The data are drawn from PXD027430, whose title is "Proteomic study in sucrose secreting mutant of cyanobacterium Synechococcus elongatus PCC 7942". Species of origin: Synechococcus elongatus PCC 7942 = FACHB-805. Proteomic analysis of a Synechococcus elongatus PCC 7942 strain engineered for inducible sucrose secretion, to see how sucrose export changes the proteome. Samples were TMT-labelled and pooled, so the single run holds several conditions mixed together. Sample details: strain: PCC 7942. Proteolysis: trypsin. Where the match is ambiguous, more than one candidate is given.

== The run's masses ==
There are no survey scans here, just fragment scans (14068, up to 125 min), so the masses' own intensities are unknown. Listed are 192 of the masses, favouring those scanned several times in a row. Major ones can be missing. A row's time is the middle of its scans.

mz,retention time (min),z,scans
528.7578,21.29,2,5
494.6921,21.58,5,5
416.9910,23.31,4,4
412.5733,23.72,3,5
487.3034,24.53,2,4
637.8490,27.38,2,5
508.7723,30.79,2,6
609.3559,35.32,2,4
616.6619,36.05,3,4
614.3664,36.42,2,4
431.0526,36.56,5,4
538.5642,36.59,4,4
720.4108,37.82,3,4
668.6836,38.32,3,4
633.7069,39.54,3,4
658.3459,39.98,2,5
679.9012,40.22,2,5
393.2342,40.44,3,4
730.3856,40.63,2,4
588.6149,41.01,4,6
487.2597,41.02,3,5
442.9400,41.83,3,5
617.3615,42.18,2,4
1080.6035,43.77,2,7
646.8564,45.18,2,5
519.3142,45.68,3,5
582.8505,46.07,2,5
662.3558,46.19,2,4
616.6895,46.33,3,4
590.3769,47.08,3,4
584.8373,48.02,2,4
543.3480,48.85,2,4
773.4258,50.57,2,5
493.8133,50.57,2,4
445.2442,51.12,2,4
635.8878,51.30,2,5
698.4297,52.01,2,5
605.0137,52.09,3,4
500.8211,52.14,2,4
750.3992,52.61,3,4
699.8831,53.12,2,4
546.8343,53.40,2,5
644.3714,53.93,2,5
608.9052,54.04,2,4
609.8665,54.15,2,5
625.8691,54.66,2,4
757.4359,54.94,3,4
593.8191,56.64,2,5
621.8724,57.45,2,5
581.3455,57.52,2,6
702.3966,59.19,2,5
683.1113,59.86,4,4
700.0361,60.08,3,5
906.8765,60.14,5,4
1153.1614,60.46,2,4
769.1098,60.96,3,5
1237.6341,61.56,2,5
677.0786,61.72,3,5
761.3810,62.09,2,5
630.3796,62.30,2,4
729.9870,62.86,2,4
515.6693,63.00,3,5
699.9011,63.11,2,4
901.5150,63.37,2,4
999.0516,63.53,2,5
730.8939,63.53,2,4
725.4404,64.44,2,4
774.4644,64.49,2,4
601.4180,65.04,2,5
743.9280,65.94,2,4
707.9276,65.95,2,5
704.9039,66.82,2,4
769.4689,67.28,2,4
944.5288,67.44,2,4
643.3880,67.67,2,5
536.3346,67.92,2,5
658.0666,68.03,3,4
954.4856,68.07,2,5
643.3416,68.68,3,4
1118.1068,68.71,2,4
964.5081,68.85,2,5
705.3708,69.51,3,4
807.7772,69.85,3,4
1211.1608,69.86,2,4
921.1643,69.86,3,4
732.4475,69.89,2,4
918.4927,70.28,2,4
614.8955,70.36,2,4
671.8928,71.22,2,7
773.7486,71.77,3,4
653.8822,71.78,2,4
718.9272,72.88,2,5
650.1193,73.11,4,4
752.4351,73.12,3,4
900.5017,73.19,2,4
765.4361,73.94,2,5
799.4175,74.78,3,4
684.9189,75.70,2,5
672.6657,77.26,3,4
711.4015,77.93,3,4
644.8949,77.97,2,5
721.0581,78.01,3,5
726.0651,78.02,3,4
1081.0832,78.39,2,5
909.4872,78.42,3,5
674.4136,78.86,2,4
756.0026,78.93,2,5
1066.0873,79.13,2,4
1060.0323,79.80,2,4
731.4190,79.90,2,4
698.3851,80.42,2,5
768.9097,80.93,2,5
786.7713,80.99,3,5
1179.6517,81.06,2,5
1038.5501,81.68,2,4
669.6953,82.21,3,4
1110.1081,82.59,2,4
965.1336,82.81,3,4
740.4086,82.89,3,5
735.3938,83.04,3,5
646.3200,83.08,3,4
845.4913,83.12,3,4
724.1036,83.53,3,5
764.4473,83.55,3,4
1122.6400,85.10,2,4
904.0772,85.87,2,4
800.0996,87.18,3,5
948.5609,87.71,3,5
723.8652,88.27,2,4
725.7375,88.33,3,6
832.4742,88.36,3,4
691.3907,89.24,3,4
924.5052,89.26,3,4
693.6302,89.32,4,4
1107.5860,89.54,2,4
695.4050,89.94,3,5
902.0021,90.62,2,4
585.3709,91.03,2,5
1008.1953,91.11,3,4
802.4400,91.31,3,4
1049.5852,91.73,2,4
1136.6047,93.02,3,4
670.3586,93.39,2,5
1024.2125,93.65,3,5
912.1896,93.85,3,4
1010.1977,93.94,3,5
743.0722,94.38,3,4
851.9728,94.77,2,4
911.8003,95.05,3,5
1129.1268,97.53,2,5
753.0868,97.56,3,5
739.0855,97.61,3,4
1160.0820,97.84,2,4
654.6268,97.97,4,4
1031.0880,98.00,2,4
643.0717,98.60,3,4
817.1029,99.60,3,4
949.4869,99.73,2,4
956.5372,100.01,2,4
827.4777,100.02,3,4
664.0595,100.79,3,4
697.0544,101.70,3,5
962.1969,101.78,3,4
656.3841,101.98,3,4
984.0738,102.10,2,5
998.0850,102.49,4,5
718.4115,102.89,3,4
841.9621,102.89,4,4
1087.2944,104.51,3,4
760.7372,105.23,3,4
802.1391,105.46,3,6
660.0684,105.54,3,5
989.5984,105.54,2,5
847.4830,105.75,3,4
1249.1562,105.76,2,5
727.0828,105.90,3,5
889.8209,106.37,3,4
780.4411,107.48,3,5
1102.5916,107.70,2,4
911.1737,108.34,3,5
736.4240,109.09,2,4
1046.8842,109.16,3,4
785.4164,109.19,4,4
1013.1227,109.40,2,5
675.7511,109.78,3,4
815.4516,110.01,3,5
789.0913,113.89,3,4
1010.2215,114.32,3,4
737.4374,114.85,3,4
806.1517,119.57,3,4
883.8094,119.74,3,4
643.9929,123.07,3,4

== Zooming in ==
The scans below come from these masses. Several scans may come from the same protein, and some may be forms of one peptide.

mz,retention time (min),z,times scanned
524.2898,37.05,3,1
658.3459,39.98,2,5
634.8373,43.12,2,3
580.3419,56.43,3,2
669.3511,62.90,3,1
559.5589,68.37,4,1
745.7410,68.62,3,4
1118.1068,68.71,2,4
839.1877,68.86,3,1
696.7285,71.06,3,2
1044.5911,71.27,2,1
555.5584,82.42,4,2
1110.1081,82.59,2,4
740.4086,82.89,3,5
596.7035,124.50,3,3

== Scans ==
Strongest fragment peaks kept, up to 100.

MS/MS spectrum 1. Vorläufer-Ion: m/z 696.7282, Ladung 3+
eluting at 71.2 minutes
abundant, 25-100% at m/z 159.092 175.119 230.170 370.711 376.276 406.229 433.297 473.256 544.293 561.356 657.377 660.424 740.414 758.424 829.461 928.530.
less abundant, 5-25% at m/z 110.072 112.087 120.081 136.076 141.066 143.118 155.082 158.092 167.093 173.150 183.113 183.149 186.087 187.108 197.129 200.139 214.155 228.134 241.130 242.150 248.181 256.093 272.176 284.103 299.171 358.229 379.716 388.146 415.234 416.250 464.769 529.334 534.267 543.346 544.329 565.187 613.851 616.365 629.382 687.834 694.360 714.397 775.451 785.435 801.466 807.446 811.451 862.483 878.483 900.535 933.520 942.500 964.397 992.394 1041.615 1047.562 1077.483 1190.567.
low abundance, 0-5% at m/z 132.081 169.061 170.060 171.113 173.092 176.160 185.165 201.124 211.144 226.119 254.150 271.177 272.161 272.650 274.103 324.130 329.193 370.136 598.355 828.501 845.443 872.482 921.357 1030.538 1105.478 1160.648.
Putative IDs:
1) (tmt)-QDAITAVINASDVQGK(tmt) | 0.99
Source protein: Allophycocyanin beta chain (apcB, P06113)
Identified fragments:
ion	m/z
AV-CO internal	143.118
TA-H2O internal	155.082
NA-CO internal	158.092
AV internal	171.113
TA internal	173.092
NA internal	186.087
IN-CO internal	200.139
IN internal	228.134
whole tag	230.170
TAV-H2O internal	254.150
ASD-H2O internal	256.093
TAV internal	272.161
ASD internal	274.103
INA internal	299.171
b1	358.229
y1	376.276
y5-NH3(2+)	379.716
NASD internal	388.146
y2	433.297
b2	473.256
y3-H2O	543.346
b3	544.293
y3-NH3	544.329
y3	561.356
a4	629.382
b4	657.377
y4	660.424
b5-H2O	740.414
b5	758.424
y5	775.451
a6	801.466
b6-H2O	811.451
b6	829.461
y6	862.483
a7	900.535
b7	928.530
y7	933.520
y8-NH3	1030.538
b8	1041.615
y8	1047.562
y9	1160.648

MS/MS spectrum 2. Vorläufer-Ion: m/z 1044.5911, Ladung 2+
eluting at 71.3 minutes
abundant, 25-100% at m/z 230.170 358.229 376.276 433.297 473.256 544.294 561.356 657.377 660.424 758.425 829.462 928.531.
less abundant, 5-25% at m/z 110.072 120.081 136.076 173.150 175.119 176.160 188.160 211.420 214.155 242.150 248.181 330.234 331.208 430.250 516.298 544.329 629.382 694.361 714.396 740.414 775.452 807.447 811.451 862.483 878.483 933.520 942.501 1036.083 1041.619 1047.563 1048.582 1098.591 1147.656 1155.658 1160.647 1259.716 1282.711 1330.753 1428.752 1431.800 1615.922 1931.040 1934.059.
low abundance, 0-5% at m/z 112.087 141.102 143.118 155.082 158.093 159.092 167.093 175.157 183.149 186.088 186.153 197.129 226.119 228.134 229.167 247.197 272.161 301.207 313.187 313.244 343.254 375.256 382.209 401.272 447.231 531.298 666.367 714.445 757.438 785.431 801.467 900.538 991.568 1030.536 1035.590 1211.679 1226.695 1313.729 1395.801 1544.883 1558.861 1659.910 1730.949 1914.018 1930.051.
The same neutral mass as scan 1, at another charge and at about the same time. The peaks in common include scan 1's y2, y3, y4, y5, y6, y7, y8 and y9.
Putative IDs:
1) (tmt)-QDAITAVINASDVQGK(tmt) | 0.99
Source protein: Allophycocyanin beta chain (apcB, P06113)
Identified fragments:
ion	m/z
NA-CO internal	158.093
NA internal	186.088
IN internal	228.134
whole tag	230.170
TAV internal	272.161
a1	330.234
b1	358.229
y1	376.276
y2	433.297
b2	473.256
a3	516.298
b3	544.294
y3-NH3	544.329
y3	561.356
a4	629.382
b4	657.377
y4	660.424
b5-H2O	740.414
y5-H2O	757.438
b5	758.425
y5	775.452
a6	801.467
b6-H2O	811.451
b6	829.462
y6	862.483
a7	900.538
b7	928.531
y7	933.520
y8-NH3	1030.536
parent-H2O(2+)	1035.590
parent-NH3(2+)	1036.083
b8	1041.619
y8	1047.563
b9	1155.658
y9	1160.647
b10	1226.695
y10	1259.716
b11	1313.729
y11	1330.753
b12	1428.752
y12	1431.800
y13	1544.883
y14	1615.922
y15	1730.949

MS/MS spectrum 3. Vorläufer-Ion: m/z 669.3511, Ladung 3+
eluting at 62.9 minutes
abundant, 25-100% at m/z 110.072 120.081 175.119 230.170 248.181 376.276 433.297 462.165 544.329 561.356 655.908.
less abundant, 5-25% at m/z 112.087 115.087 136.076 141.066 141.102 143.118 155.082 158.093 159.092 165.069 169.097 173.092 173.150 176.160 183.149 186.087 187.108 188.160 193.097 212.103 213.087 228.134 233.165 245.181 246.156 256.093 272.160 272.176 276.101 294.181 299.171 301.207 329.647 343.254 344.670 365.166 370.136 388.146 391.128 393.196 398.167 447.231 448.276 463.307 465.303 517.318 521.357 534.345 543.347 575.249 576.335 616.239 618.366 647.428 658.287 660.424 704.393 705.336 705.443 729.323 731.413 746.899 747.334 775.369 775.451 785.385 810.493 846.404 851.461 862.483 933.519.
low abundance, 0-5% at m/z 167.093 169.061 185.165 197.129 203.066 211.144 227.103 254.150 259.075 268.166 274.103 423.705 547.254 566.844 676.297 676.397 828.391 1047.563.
Relative to scan 1, this peptide measures about 82.13 Da lighter. Recurring here: scan 1's y1, y2, y3, y4, y5, y6, y7 and y8. Moved by the same mass: that scan's b1 to 276.101 (b2 here), b2 to 391.128 (b3 here), b3 to 462.165 (b4 here), b4 to 575.249 (b5 here), b5 to 676.297 (b6 here).
Putative IDs:
1) M(ox)QDAITAVINASDVQGK(tmt) | 0.99
Source protein: Allophycocyanin beta chain (apcB, P06113)
Identified fragments:
ion	m/z
b2-CH4SO	212.103
whole tag	230.170
TAV-H2O internal	254.150
ASD-H2O internal	256.093
b2-NH3	259.075
TAV internal	272.160
ASD internal	274.103
b2	276.101
INA internal	299.171
y1	376.276
NASD internal	388.146
b3	391.128
b4-CH4SO	398.167
y2	433.297
b4	462.165
y3-H2O	543.347
y3-NH3	544.329
a5	547.254
y3	561.356
b5	575.249
b6-H2O	658.287
y4	660.424
b6	676.297
b7-H2O	729.323
b7	747.334
y5	775.451
b8-H2O	828.391
b8	846.404
y6	862.483
y7	933.519
y8	1047.563

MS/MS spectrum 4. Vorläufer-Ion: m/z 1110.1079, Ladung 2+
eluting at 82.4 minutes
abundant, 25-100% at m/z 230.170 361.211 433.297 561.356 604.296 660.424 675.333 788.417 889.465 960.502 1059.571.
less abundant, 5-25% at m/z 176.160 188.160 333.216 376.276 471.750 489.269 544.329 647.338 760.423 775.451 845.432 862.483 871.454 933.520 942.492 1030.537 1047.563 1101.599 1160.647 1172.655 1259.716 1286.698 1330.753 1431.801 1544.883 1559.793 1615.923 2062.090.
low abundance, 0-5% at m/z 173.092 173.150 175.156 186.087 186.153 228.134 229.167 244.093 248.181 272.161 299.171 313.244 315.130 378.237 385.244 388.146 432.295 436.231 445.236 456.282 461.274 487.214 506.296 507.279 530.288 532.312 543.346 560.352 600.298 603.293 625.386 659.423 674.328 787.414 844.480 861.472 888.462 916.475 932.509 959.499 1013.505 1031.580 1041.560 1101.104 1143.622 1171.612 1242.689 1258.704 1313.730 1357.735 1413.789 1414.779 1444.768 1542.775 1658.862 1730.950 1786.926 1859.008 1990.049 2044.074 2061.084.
Against scan 2, the neutral mass is about 131.03 Da heavier. The peaks in common include that scan's y8, y9, y10, y11, y12, y13, y14 and y15. Shifted by that mass: that scan's b1 to 489.269 (b2 here), b2 to 604.296 (b3 here), b3 to 675.333 (b4 here), b4 to 788.417 (b5 here), b5 to 889.465 (b6 here).
Putative IDs:
1) (tmt)-MQDAITAVINASDVQGK(tmt) | 0.99
Source protein: Allophycocyanin beta chain (apcB, P06113)
Identified fragments:
ion	m/z
TA internal	173.092
NA internal	186.087
IN internal	228.134
whole tag	230.170
QD internal	244.093
TAV internal	272.161
INA internal	299.171
QDA internal	315.130
a1	333.216
b1	361.211
y1	376.276
ITAV internal	385.244
NASD internal	388.146
y2	433.297
a2	461.274
b2	489.269
y3-H2O	543.346
y3-NH3	544.329
y3	561.356
b3	604.296
a4	647.338
y4	660.424
b4	675.333
a5	760.423
y5	775.451
b5	788.417
y6-H2O	844.480
a6	861.472
y6	862.483
b6-H2O	871.454
b6	889.465
a7	932.509
y7	933.520
b7-H2O	942.492
b7	960.502
y8-NH3	1030.537
a8	1031.580
b8-H2O	1041.560
y8	1047.563
b8	1059.571
parent-H2O(2+)	1101.104
parent-NH3(2+)	1101.599
y9-NH3	1143.622
y9	1160.647
b9	1172.655
y10-NH3	1242.689
a10	1258.704
y10	1259.716
b10	1286.698
y11-NH3	1313.730
y11	1330.753
b11	1357.735
y12-H2O	1413.789
y12-NH3	1414.779
y12	1431.801
b12	1444.768
b13-NH3	1542.775
y13	1544.883
b13	1559.793
y14	1615.923
b14	1658.862
y15	1730.950
b15	1786.926
y16	1859.008

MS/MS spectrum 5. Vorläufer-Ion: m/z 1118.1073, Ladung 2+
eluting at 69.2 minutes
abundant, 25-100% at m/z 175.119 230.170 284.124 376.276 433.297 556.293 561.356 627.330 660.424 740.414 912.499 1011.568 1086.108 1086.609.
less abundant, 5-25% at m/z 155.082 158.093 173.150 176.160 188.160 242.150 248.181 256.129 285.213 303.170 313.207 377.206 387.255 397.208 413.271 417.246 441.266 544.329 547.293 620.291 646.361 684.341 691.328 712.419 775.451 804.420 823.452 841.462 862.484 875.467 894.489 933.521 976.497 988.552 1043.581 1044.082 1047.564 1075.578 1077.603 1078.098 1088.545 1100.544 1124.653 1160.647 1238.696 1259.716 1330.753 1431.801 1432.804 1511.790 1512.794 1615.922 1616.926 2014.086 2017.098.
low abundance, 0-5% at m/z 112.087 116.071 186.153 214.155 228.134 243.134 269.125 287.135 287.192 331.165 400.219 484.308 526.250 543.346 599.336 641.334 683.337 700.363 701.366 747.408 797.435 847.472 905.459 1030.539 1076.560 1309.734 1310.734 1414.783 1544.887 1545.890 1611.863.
Against scan 3, the neutral mass is about 229.17 Da heavier. Shared peaks include that scan's y1, y2, y3, y4, y5, y6, y7 and y8. Shifted by that mass: that scan's b3 to 620.291, b4 to 691.328, b5 to 804.420, b6 to 905.459, b7 to 976.497.
Putative IDs:
1) (tmt)-M(ox)QDAITAVINASDVQGK(tmt) | 0.99
Source protein: Allophycocyanin beta chain (apcB, P06113)
Identified fragments:
ion	m/z
whole tag	230.170
y1	376.276
b1	377.206
y2	433.297
b2-CH4SO	441.266
y3-H2O	543.346
y3-NH3	544.329
b3-CH4SO	556.293
y3	561.356
b3	620.291
b4-CH4SO	627.330
y4	660.424
b4	691.328
b5-CH4SO	740.414
y5	775.451
b5	804.420
b6-CH4SO	841.462
y6	862.484
b6	905.459
b7-CH4SO	912.499
y7	933.521
b7	976.497
b8-CH4SO	1011.568
y8-NH3	1030.539
y8	1047.564
parent-CH4SO(2+)	1086.108
b9-CH4SO	1124.653
y9	1160.647
b10-CH4SO	1238.696
y10	1259.716
b11-CH4SO	1309.734
b11-CH4SO 13C	1310.734
y11	1330.753
y12-NH3	1414.783
y12	1431.801
y12 13C	1432.804
b13-CH4SO	1511.790
b13-CH4SO 13C	1512.794
y13	1544.887
y13 13C	1545.890
y14	1615.922
y14 13C	1616.926

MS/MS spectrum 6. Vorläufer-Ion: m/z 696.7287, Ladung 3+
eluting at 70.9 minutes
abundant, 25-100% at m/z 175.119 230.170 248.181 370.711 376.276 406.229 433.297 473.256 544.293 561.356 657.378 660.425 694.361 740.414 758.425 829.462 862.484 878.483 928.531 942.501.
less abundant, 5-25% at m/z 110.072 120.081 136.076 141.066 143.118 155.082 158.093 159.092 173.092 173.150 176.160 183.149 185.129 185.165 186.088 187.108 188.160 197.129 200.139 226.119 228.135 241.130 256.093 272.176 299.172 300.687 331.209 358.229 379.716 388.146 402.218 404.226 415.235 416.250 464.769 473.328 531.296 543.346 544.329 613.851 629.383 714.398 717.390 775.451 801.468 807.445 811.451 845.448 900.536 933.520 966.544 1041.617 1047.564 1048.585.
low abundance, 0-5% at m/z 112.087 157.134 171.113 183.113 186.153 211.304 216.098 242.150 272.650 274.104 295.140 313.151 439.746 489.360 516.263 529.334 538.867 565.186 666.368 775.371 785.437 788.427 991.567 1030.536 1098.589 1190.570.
Same precursor as scan 1 and at about the same time. Recurring here: scan 1's y1, y2, y3, y4, y5, y6, y7 and y8.
Putative IDs:
1) (tmt)-QDAITAVINASDVQGK(tmt) | 0.99
Source protein: Allophycocyanin beta chain (apcB, P06113)
Identified fragments:
ion	m/z
AV-CO internal	143.118
TA-H2O internal	155.082
AI-CO internal	157.134
NA-CO internal	158.093
AV internal	171.113
TA internal	173.092
AI internal	185.129
NA internal	186.088
IN-CO internal	200.139
IN internal	228.135
whole tag	230.170
ASD-H2O internal	256.093
ASD internal	274.104
INA internal	299.172
b1	358.229
y1	376.276
y5-NH3(2+)	379.716
NASD internal	388.146
y2	433.297
b2	473.256
y3-H2O	543.346
b3	544.293
y3-NH3	544.329
y3	561.356
a4	629.383
b4	657.378
y4	660.425
b5-H2O	740.414
b5	758.425
y5	775.451
a6	801.468
b6-H2O	811.451
b6	829.462
y6	862.484
a7	900.536
b7	928.531
y7	933.520
y8-NH3	1030.536
b8	1041.617
y8	1047.564

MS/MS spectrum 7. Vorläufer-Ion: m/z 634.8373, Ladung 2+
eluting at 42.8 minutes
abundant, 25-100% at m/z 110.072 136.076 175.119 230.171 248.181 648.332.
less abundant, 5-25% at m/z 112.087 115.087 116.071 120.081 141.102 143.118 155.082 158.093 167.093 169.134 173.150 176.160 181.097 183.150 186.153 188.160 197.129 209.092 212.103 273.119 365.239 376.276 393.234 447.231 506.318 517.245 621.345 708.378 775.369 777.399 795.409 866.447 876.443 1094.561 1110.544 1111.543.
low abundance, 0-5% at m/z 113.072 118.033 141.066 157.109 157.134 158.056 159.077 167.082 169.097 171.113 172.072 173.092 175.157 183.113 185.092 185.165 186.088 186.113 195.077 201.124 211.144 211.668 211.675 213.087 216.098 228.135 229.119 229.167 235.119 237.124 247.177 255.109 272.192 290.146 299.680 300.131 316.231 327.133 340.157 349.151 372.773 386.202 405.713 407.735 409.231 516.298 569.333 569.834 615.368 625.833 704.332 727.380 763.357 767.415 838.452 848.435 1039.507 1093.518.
Putative IDs:
1) (tmt)-YLDSSALDR | 0.99
Source protein: Allophycocyanin beta chain (apcB, P06113)
Identified fragments:
ion	m/z
immonium R-NH3	112.087
immonium Y	136.076
y1-H2O	157.109
y1-NH3	158.093
y1	175.119
whole tag	230.171
y2-NH3	273.119
y2	290.146
a1	365.239
y3-NH3	386.202
b1	393.234
b2	506.318
b3	621.345
parent-H2O(2+)	625.833
y6	648.332
b4	708.378
y7	763.357
a5	767.415
b5-H2O	777.399
b5	795.409
a6	838.452
b6-H2O	848.435
b6	866.447
y8	876.443
b8	1094.561

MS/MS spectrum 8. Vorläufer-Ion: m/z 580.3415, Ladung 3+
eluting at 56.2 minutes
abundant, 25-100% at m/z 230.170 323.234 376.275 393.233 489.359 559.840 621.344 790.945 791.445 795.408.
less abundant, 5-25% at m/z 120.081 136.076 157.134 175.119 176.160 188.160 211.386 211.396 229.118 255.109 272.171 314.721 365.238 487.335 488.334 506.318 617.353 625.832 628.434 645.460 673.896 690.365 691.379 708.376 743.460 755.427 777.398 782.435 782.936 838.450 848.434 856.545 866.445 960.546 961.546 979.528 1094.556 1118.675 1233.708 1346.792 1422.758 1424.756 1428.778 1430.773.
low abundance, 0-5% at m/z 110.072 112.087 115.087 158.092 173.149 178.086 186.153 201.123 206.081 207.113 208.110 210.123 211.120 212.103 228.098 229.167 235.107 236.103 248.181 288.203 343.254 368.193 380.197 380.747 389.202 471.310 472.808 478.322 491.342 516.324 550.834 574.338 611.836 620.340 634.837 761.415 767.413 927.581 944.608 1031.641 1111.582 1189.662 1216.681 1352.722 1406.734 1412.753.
Relative to scan 7, the neutral mass is about 470.34 Da heavier. The peaks in common include scan 7's b1, b2, b3, b4, b5, b6 and b8. Shifted by that mass: scan 7's y1 to 645.460 (y3 here), y6 to 1118.675 (y8 here), y7 to 1233.708 (y9 here), y8 to 1346.792 (y10 here).
Putative IDs:
1) (tmt)-YLDSSALDRLK(tmt) | 0.99
Source protein: Allophycocyanin beta chain (apcB, P06113)
Identified fragments:
ion	m/z
immonium R-NH3	112.087
immonium Y	136.076
LD-CO internal	201.123
LD internal	229.118
whole tag	230.170
y3-NH3(2+)	314.721
y3(2+)	323.234
a1	365.238
y1	376.275
y4(2+)	380.747
b1	393.233
y6(2+)	472.808
a2	478.322
y2	489.359
b2	506.318
y7(2+)	516.324
y8-H2O(2+)	550.834
y8(2+)	559.840
parent-H2O(3+)	574.338
y9(2+)	617.353
b3	621.344
b9(2+)	625.832
y3-NH3	628.434
y3	645.460
y10(2+)	673.896
b4-H2O	690.365
b4	708.376
y4-NH3	743.460
a5	767.413
b5-H2O	777.398
b5	795.408
a6	838.450
b6-H2O	848.434
y5-NH3	856.545
b6	866.445
y6-NH3	927.581
y6	944.608
b7	979.528
y7	1031.641
b8	1094.556
y8	1118.675
y9-NH3	1216.681
y9	1233.708
y10	1346.792

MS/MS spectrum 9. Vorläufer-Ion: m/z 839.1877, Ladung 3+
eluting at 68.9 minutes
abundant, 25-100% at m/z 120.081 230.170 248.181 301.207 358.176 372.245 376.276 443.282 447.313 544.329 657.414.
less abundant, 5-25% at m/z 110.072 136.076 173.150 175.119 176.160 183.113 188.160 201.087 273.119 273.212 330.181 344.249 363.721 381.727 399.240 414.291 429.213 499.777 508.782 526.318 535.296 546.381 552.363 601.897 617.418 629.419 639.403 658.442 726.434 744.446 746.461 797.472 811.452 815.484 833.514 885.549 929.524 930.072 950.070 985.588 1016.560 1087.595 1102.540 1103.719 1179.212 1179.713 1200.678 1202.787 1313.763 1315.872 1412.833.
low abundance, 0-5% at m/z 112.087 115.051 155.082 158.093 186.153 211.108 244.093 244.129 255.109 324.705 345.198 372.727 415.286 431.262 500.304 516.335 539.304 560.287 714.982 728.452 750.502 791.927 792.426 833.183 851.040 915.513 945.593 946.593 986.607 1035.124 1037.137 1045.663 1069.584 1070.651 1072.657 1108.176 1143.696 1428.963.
Putative IDs:
1) (tmt)-AAATISANSALIVK(tmt)EAVAK(tmt) | 0.99
Source protein: Allophycocyanin beta chain (apcB, P06113)
Identified fragments:
ion	m/z
EA internal	201.087
whole tag	230.170
AAT internal	244.129
SAN-H2O internal	255.109
SAN internal	273.119
a1	273.212
b1	301.207
a2	344.249
b2	372.245
y1	376.276
a3	415.286
b3	443.282
y2	447.313
a4	516.335
b4-H2O	526.318
b4	544.329
y3	546.381
y6(2+)	552.363
y7(2+)	601.897
y4	617.418
a5	629.419
b5-H2O	639.403
b5	657.414
y8(2+)	658.442
y9(2+)	714.982
b6-H2O	726.434
y5-H2O	728.452
b6	744.446
y5	746.461
y10(2+)	750.502
b7-H2O	797.472
b7	815.484
parent-H2O(3+)	833.183
parent-NH3(3+)	833.514
y12(2+)	851.040
b14(2+)	885.549
b8	929.524
y14(2+)	930.072
b15(2+)	950.070
b16(2+)	985.588
y15(2+)	986.607
b9	1016.560
b17(2+)	1035.124
y16(2+)	1037.137
b10-H2O	1069.584
b18(2+)	1070.651
y17(2+)	1072.657
b10	1087.595
y6	1103.719
y18(2+)	1108.176
b11	1200.678
y7	1202.787
b12	1313.763
y8	1315.872
b13	1412.833
y9	1428.963

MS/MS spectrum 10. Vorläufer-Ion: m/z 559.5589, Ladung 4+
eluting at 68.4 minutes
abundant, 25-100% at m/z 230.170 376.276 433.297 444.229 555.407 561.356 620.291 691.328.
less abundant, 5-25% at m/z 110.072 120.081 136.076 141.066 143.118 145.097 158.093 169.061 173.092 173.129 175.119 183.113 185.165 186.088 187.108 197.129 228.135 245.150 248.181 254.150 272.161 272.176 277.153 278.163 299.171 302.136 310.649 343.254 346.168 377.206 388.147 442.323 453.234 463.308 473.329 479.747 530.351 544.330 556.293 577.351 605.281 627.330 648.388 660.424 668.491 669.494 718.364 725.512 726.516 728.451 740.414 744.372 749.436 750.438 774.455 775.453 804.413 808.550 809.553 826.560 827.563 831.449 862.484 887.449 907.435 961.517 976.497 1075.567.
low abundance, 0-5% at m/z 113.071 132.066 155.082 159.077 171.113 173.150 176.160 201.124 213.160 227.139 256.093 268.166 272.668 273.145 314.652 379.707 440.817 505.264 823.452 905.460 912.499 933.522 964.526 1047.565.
The same neutral mass as scan 5, at another charge. Recurring here: scan 5's y1, y2, y3, y4, y5, y6, y7 and y8.
Putative IDs:
1) (tmt)-M(ox)QDAITAVINASDVQGK(tmt) | 0.99
Source protein: Allophycocyanin beta chain (apcB, P06113)
Identified fragments:
ion	m/z
whole tag	230.170
TAV-H2O internal	254.150
TAV internal	272.161
y3-NH3(2+)	272.668
INA internal	299.171
SDV internal	302.136
y1	376.276
b1	377.206
NASD internal	388.147
y2	433.297
b2	505.264
y3-NH3	544.330
b3-CH4SO	556.293
y3	561.356
b3	620.291
b4-CH4SO	627.330
y4	660.424
b4	691.328
b5-CH4SO	740.414
y5	775.453
b5	804.413
y6	862.484
b6-H2O	887.449
b6	905.460
b7-CH4SO	912.499
y7	933.522
b7	976.497
y8	1047.565
b8	1075.567
Probable second peptide in the scan: (tmt)-LVILGTVTANSK(tmt) (3+, m/z 558.69): b2 442.323, y2 463.308, b3 555.407, y3 577.351, y4 648.388, b4 668.491, b5 725.512, y5 749.436, b6 826.560

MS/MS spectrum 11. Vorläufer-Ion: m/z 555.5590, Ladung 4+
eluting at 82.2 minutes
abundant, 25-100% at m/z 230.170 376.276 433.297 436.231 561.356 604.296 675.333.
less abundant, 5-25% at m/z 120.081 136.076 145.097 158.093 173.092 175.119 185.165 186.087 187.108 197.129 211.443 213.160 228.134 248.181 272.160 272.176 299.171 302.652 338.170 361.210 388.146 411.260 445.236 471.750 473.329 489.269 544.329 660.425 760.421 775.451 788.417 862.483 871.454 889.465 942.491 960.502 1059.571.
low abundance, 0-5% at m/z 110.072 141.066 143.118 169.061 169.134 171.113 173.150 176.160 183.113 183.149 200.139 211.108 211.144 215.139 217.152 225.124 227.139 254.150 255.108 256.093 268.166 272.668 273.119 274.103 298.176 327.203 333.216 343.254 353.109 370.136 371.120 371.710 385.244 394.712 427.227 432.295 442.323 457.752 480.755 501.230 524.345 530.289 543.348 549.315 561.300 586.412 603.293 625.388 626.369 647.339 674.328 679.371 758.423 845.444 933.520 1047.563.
The same neutral mass as scan 4, in a different charge state and at about the same time. Recurring here: that scan's y1, y2, y3, y4, y5, y6, y7 and y8.
Putative IDs:
1) (tmt)-MQDAITAVINASDVQGK(tmt) | 0.99
Source protein: Allophycocyanin beta chain (apcB, P06113)
Identified fragments:
ion	m/z
AV-CO internal	143.118
TA-CO internal	145.097
NA-CO internal	158.093
AV internal	171.113
TA internal	173.092
VI-CO internal	185.165
NA internal	186.087
IT-H2O internal	197.129
IN-CO internal	200.139
VI internal	213.160
IT internal	215.139
y2(2+)	217.152
IN internal	228.134
whole tag	230.170
TAV-H2O internal	254.150
NAS-H2O internal	255.108
ASD-H2O internal	256.093
TAV internal	272.160
y3-NH3(2+)	272.668
NAS internal	273.119
ASD internal	274.103
INA internal	299.171
VIN internal	327.203
a1	333.216
b1	361.210
y1	376.276
ITAV internal	385.244
NASD internal	388.146
y2	433.297
b2	489.269
y3-H2O	543.348
y3-NH3	544.329
y3	561.356
b3	604.296
a4	647.339
y4	660.425
b4	675.333
y5-NH3	758.423
a5	760.421
y5	775.451
b5	788.417
y6	862.483
b6-H2O	871.454
b6	889.465
y7	933.520
b7-H2O	942.491
b7	960.502
y8	1047.563
b8	1059.571

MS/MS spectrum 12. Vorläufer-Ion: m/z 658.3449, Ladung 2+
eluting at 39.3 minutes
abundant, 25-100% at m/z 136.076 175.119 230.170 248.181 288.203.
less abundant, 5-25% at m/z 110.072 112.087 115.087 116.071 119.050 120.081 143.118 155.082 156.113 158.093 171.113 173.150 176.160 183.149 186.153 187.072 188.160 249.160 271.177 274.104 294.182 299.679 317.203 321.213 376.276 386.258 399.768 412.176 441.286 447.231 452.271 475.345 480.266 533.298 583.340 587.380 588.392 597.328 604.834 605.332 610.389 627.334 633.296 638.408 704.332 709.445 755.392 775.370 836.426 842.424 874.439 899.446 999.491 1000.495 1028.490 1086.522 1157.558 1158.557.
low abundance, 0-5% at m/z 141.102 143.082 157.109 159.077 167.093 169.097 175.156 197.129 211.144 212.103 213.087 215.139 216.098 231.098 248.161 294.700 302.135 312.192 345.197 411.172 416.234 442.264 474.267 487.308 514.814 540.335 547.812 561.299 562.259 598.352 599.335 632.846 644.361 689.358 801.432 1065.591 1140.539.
Putative IDs:
1) (tmt)-SYFQSGELR | 0.99
Source protein: Allophycocyanin beta chain (apcB, P06113)
Identified fragments:
ion	m/z
immonium R-NH3	112.087
immonium F	120.081
immonium Y	136.076
y1-H2O	157.109
y1-NH3	158.093
y1	175.119
whole tag	230.170
y2-NH3	271.177
SGE internal	274.104
y2	288.203
b1	317.203
a2	452.271
y4	474.267
b2	480.266
y5	561.299
a3	599.335
b3	627.334
y6	689.358
b4	755.392
y7	836.426
b5	842.424
b6	899.446
y8	999.491
a7	1000.495
b7	1028.490

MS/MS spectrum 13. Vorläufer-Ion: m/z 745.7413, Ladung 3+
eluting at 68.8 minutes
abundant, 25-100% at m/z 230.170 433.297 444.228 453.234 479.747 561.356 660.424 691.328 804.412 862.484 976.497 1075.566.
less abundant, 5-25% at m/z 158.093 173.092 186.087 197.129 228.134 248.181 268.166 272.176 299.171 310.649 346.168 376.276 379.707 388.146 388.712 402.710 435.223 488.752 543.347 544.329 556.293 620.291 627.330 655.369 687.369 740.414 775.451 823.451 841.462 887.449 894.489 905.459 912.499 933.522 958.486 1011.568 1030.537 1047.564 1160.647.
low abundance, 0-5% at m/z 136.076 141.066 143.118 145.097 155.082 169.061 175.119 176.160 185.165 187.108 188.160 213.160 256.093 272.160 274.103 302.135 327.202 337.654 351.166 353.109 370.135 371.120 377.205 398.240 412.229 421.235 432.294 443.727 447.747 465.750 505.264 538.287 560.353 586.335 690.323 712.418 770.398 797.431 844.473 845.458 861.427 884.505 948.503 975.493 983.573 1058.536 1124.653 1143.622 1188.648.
Same neutral mass as scan 5, at another charge and at about the same time. Recurring here: scan 5's y2, y3, y4, y5, y6, y7, y8 and y9.
Putative IDs:
1) (tmt)-M(ox)QDAITAVINASDVQGK(tmt) | 0.99
Source protein: Allophycocyanin beta chain (apcB, P06113)
Identified fragments:
ion	m/z
TA-CO internal	145.097
TA-H2O internal	155.082
NA-CO internal	158.093
TA internal	173.092
VI-CO internal	185.165
NA internal	186.087
VI internal	213.160
IN internal	228.134
whole tag	230.170
ASD-H2O internal	256.093
TAV internal	272.160
ASD internal	274.103
INA internal	299.171
SDV internal	302.135
VIN internal	327.202
y1	376.276
b1	377.205
NASD internal	388.146
AVIN internal	398.240
y2	433.297
b2	505.264
y3-H2O	543.347
y3-NH3	544.329
b3-CH4SO	556.293
y3	561.356
b3	620.291
b4-CH4SO	627.330
y4	660.424
b4	691.328
b5-CH4SO	740.414
y5	775.451
b5	804.412
b6-CH4SO	841.462
y6-H2O	844.473
y6-NH3	845.458
y6	862.484
b6-H2O	887.449
b6	905.459
b7-CH4SO	912.499
y7	933.522
a7	948.503
b7-H2O	958.486
b7	976.497
b8-CH4SO	1011.568
y8-NH3	1030.537
y8	1047.564
b8-NH3	1058.536
b8	1075.566
b9-CH4SO	1124.653
y9-NH3	1143.622
y9	1160.647
b9	1188.648

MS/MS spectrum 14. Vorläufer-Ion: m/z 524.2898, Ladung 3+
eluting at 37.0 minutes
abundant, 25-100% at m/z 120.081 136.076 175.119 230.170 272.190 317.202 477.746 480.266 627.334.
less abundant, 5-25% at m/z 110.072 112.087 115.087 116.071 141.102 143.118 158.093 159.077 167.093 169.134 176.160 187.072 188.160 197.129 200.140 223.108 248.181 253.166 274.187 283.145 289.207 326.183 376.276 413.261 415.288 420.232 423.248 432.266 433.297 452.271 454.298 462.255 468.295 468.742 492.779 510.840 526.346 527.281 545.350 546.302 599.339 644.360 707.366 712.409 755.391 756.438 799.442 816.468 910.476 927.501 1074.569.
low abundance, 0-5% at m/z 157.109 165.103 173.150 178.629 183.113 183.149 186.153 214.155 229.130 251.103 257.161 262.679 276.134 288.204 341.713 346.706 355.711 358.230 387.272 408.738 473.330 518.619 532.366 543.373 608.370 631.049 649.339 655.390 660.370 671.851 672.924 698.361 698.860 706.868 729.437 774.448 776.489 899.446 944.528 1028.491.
Against scan 12, this peptide measures about 255.17 Da heavier. Shared peaks include scan 12's b1, b2, b3, b4, b6, b7 and y1. Shifted by that mass: that scan's y2 to 543.373 (y4 here), y4 to 729.437 (y6 here), y5 to 816.468 (y7 here), y6 to 944.528 (y8 here).
Putative IDs:
1) (tmt)-SYFQSGELRVR | 0.99
Source protein: Allophycocyanin beta chain (apcB, P06113)
Identified fragments:
ion	m/z
immonium R-NH3	112.087
immonium F	120.081
immonium Y	136.076
y1-H2O	157.109
y1-NH3	158.093
GE-CO internal	159.077
y1	175.119
GE internal	187.072
whole tag	230.170
y2-NH3	257.161
y4(2+)	272.190
y2	274.187
FQ internal	276.134
a1	289.207
b1	317.202
y7(2+)	408.738
y3-NH3	413.261
a2	452.271
b2-H2O	462.255
b2	480.266
parent-NH3(3+)	518.619
y4-NH3	526.346
y4	543.373
y9(2+)	546.302
a3	599.339
b3	627.334
b9(2+)	649.339
y5-NH3	655.390
y6-NH3	712.409
y6	729.437
b4	755.391
y7-NH3	799.442
y7	816.468
b6	899.446
y8-NH3	927.501
y8	944.528
b7	1028.491
y9-NH3	1074.569

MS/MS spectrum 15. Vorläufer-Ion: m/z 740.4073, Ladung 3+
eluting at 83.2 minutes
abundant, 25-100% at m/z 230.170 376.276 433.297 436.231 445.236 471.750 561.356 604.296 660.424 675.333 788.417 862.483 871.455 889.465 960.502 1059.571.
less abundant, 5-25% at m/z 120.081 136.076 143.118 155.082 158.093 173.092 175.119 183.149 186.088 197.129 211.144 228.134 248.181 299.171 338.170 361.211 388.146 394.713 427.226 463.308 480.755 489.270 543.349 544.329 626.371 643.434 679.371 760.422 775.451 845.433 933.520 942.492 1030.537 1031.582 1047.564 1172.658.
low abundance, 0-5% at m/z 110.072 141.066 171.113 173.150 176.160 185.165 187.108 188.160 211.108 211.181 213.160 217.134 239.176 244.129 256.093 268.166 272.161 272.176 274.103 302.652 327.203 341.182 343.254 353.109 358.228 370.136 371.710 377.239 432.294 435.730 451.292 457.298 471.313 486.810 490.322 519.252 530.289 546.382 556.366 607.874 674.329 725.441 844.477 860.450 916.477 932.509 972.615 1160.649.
The same neutral mass as scan 4, in a different charge state. The peaks in common include that scan's y2, y3, y4, y5, y6, y7, y8 and y9.
Putative IDs:
1) (tmt)-MQDAITAVINASDVQGK(tmt) | 0.99
Source protein: Allophycocyanin beta chain (apcB, P06113)
Identified fragments:
ion	m/z
AV-CO internal	143.118
TA-H2O internal	155.082
NA-CO internal	158.093
AV internal	171.113
TA internal	173.092
VI-CO internal	185.165
NA internal	186.088
VI internal	213.160
IN internal	228.134
whole tag	230.170
ASD-H2O internal	256.093
TAV internal	272.161
ASD internal	274.103
INA internal	299.171
VIN internal	327.203
b1	361.211
y1	376.276
NASD internal	388.146
y2	433.297
b2	489.270
y3-H2O	543.349
y3-NH3	544.329
y3	561.356
b3	604.296
y4	660.424
b4	675.333
a5	760.422
y5	775.451
b5	788.417
y6-H2O	844.477
y6	862.483
b6-H2O	871.455
b6	889.465
a7	932.509
y7	933.520
b7-H2O	942.492
b7	960.502
y8-NH3	1030.537
a8	1031.582
y8	1047.564
b8	1059.571
y9	1160.649
b9	1172.658

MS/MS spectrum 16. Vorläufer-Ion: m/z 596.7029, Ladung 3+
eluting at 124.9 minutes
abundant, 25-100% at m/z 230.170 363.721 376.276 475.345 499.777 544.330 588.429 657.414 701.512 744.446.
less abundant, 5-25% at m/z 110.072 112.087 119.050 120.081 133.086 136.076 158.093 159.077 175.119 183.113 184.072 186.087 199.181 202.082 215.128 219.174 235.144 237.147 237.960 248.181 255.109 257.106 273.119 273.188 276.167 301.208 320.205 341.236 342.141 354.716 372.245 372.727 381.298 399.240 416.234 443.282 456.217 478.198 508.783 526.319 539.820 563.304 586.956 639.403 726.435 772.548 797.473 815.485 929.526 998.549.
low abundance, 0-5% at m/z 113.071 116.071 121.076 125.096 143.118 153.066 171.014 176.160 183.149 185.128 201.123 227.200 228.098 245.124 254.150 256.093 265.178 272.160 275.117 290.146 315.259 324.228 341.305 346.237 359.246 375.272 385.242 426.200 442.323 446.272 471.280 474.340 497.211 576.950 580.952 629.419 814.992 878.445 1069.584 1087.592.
Relative to scan 9, the neutral mass is about 727.45 Da lighter. The peaks in common include scan 9's b3, b4, b5, b6, b7, b8, b10 and y1. Moved by the same mass: that scan's y7 to 475.345 (y2 here), y8 to 588.429 (y3 here), y9 to 701.512 (y4 here).
Putative IDs:
1) (tmt)-AAATISANSALIVK(tmt) | 0.99
Source protein: Allophycocyanin beta chain (apcB, P06113)
Identified fragments:
ion	m/z
AN-CO internal	158.093
SA internal	159.077
IS-H2O internal	183.113
NS-H2O internal	184.072
AL internal	185.128
AN internal	186.087
IS internal	201.123
NS internal	202.082
whole tag	230.170
ISA-H2O internal	254.150
SAN-H2O internal	255.109
ISA internal	272.160
SAN internal	273.119
b1	301.208
y1-NH3	359.246
b2	372.245
y1	376.276
SALI internal	385.242
b3	443.282
y2	475.345
b4-H2O	526.319
b4	544.330
y3	588.429
a5	629.419
b5-H2O	639.403
b5	657.414
y4	701.512
b6-H2O	726.435
b6	744.446
y5	772.548
b7-H2O	797.473
b7	815.485
b8	929.526
b9-H2O	998.549
b10-H2O	1069.584
b10	1087.592

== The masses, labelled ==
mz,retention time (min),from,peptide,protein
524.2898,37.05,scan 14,(tmt)-SYFQSGELRVR,apcB
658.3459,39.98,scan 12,(tmt)-SYFQSGELR,apcB
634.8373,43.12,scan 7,(tmt)-YLDSSALDR,apcB
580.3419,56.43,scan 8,(tmt)-YLDSSALDRLK(tmt),apcB
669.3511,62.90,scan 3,M(ox)QDAITAVINASDVQGK(tmt),apcB
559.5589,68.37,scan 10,(tmt)-M(ox)QDAITAVINASDVQGK(tmt),apcB
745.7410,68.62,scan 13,(tmt)-M(ox)QDAITAVINASDVQGK(tmt),apcB
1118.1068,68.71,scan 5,(tmt)-M(ox)QDAITAVINASDVQGK(tmt),apcB
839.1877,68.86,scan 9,(tmt)-AAATISANSALIVK(tmt)EAVAK(tmt),apcB
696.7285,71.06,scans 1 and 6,(tmt)-QDAITAVINASDVQGK(tmt),apcB
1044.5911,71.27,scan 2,(tmt)-QDAITAVINASDVQGK(tmt),apcB
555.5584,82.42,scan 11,(tmt)-MQDAITAVINASDVQGK(tmt),apcB
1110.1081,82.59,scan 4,(tmt)-MQDAITAVINASDVQGK(tmt),apcB
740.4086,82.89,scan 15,(tmt)-MQDAITAVINASDVQGK(tmt),apcB
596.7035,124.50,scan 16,(tmt)-AAATISANSALIVK(tmt),apcB

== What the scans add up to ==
- Scans 1, 2, 3, 4, 5, 6, 7, 8, 9, 10, 11, 12, 13, 14, 15 and 16: 8 peptides of Allophycocyanin beta chain (apcB, P06113). These scans cover residues 1-58 of its 161 residues.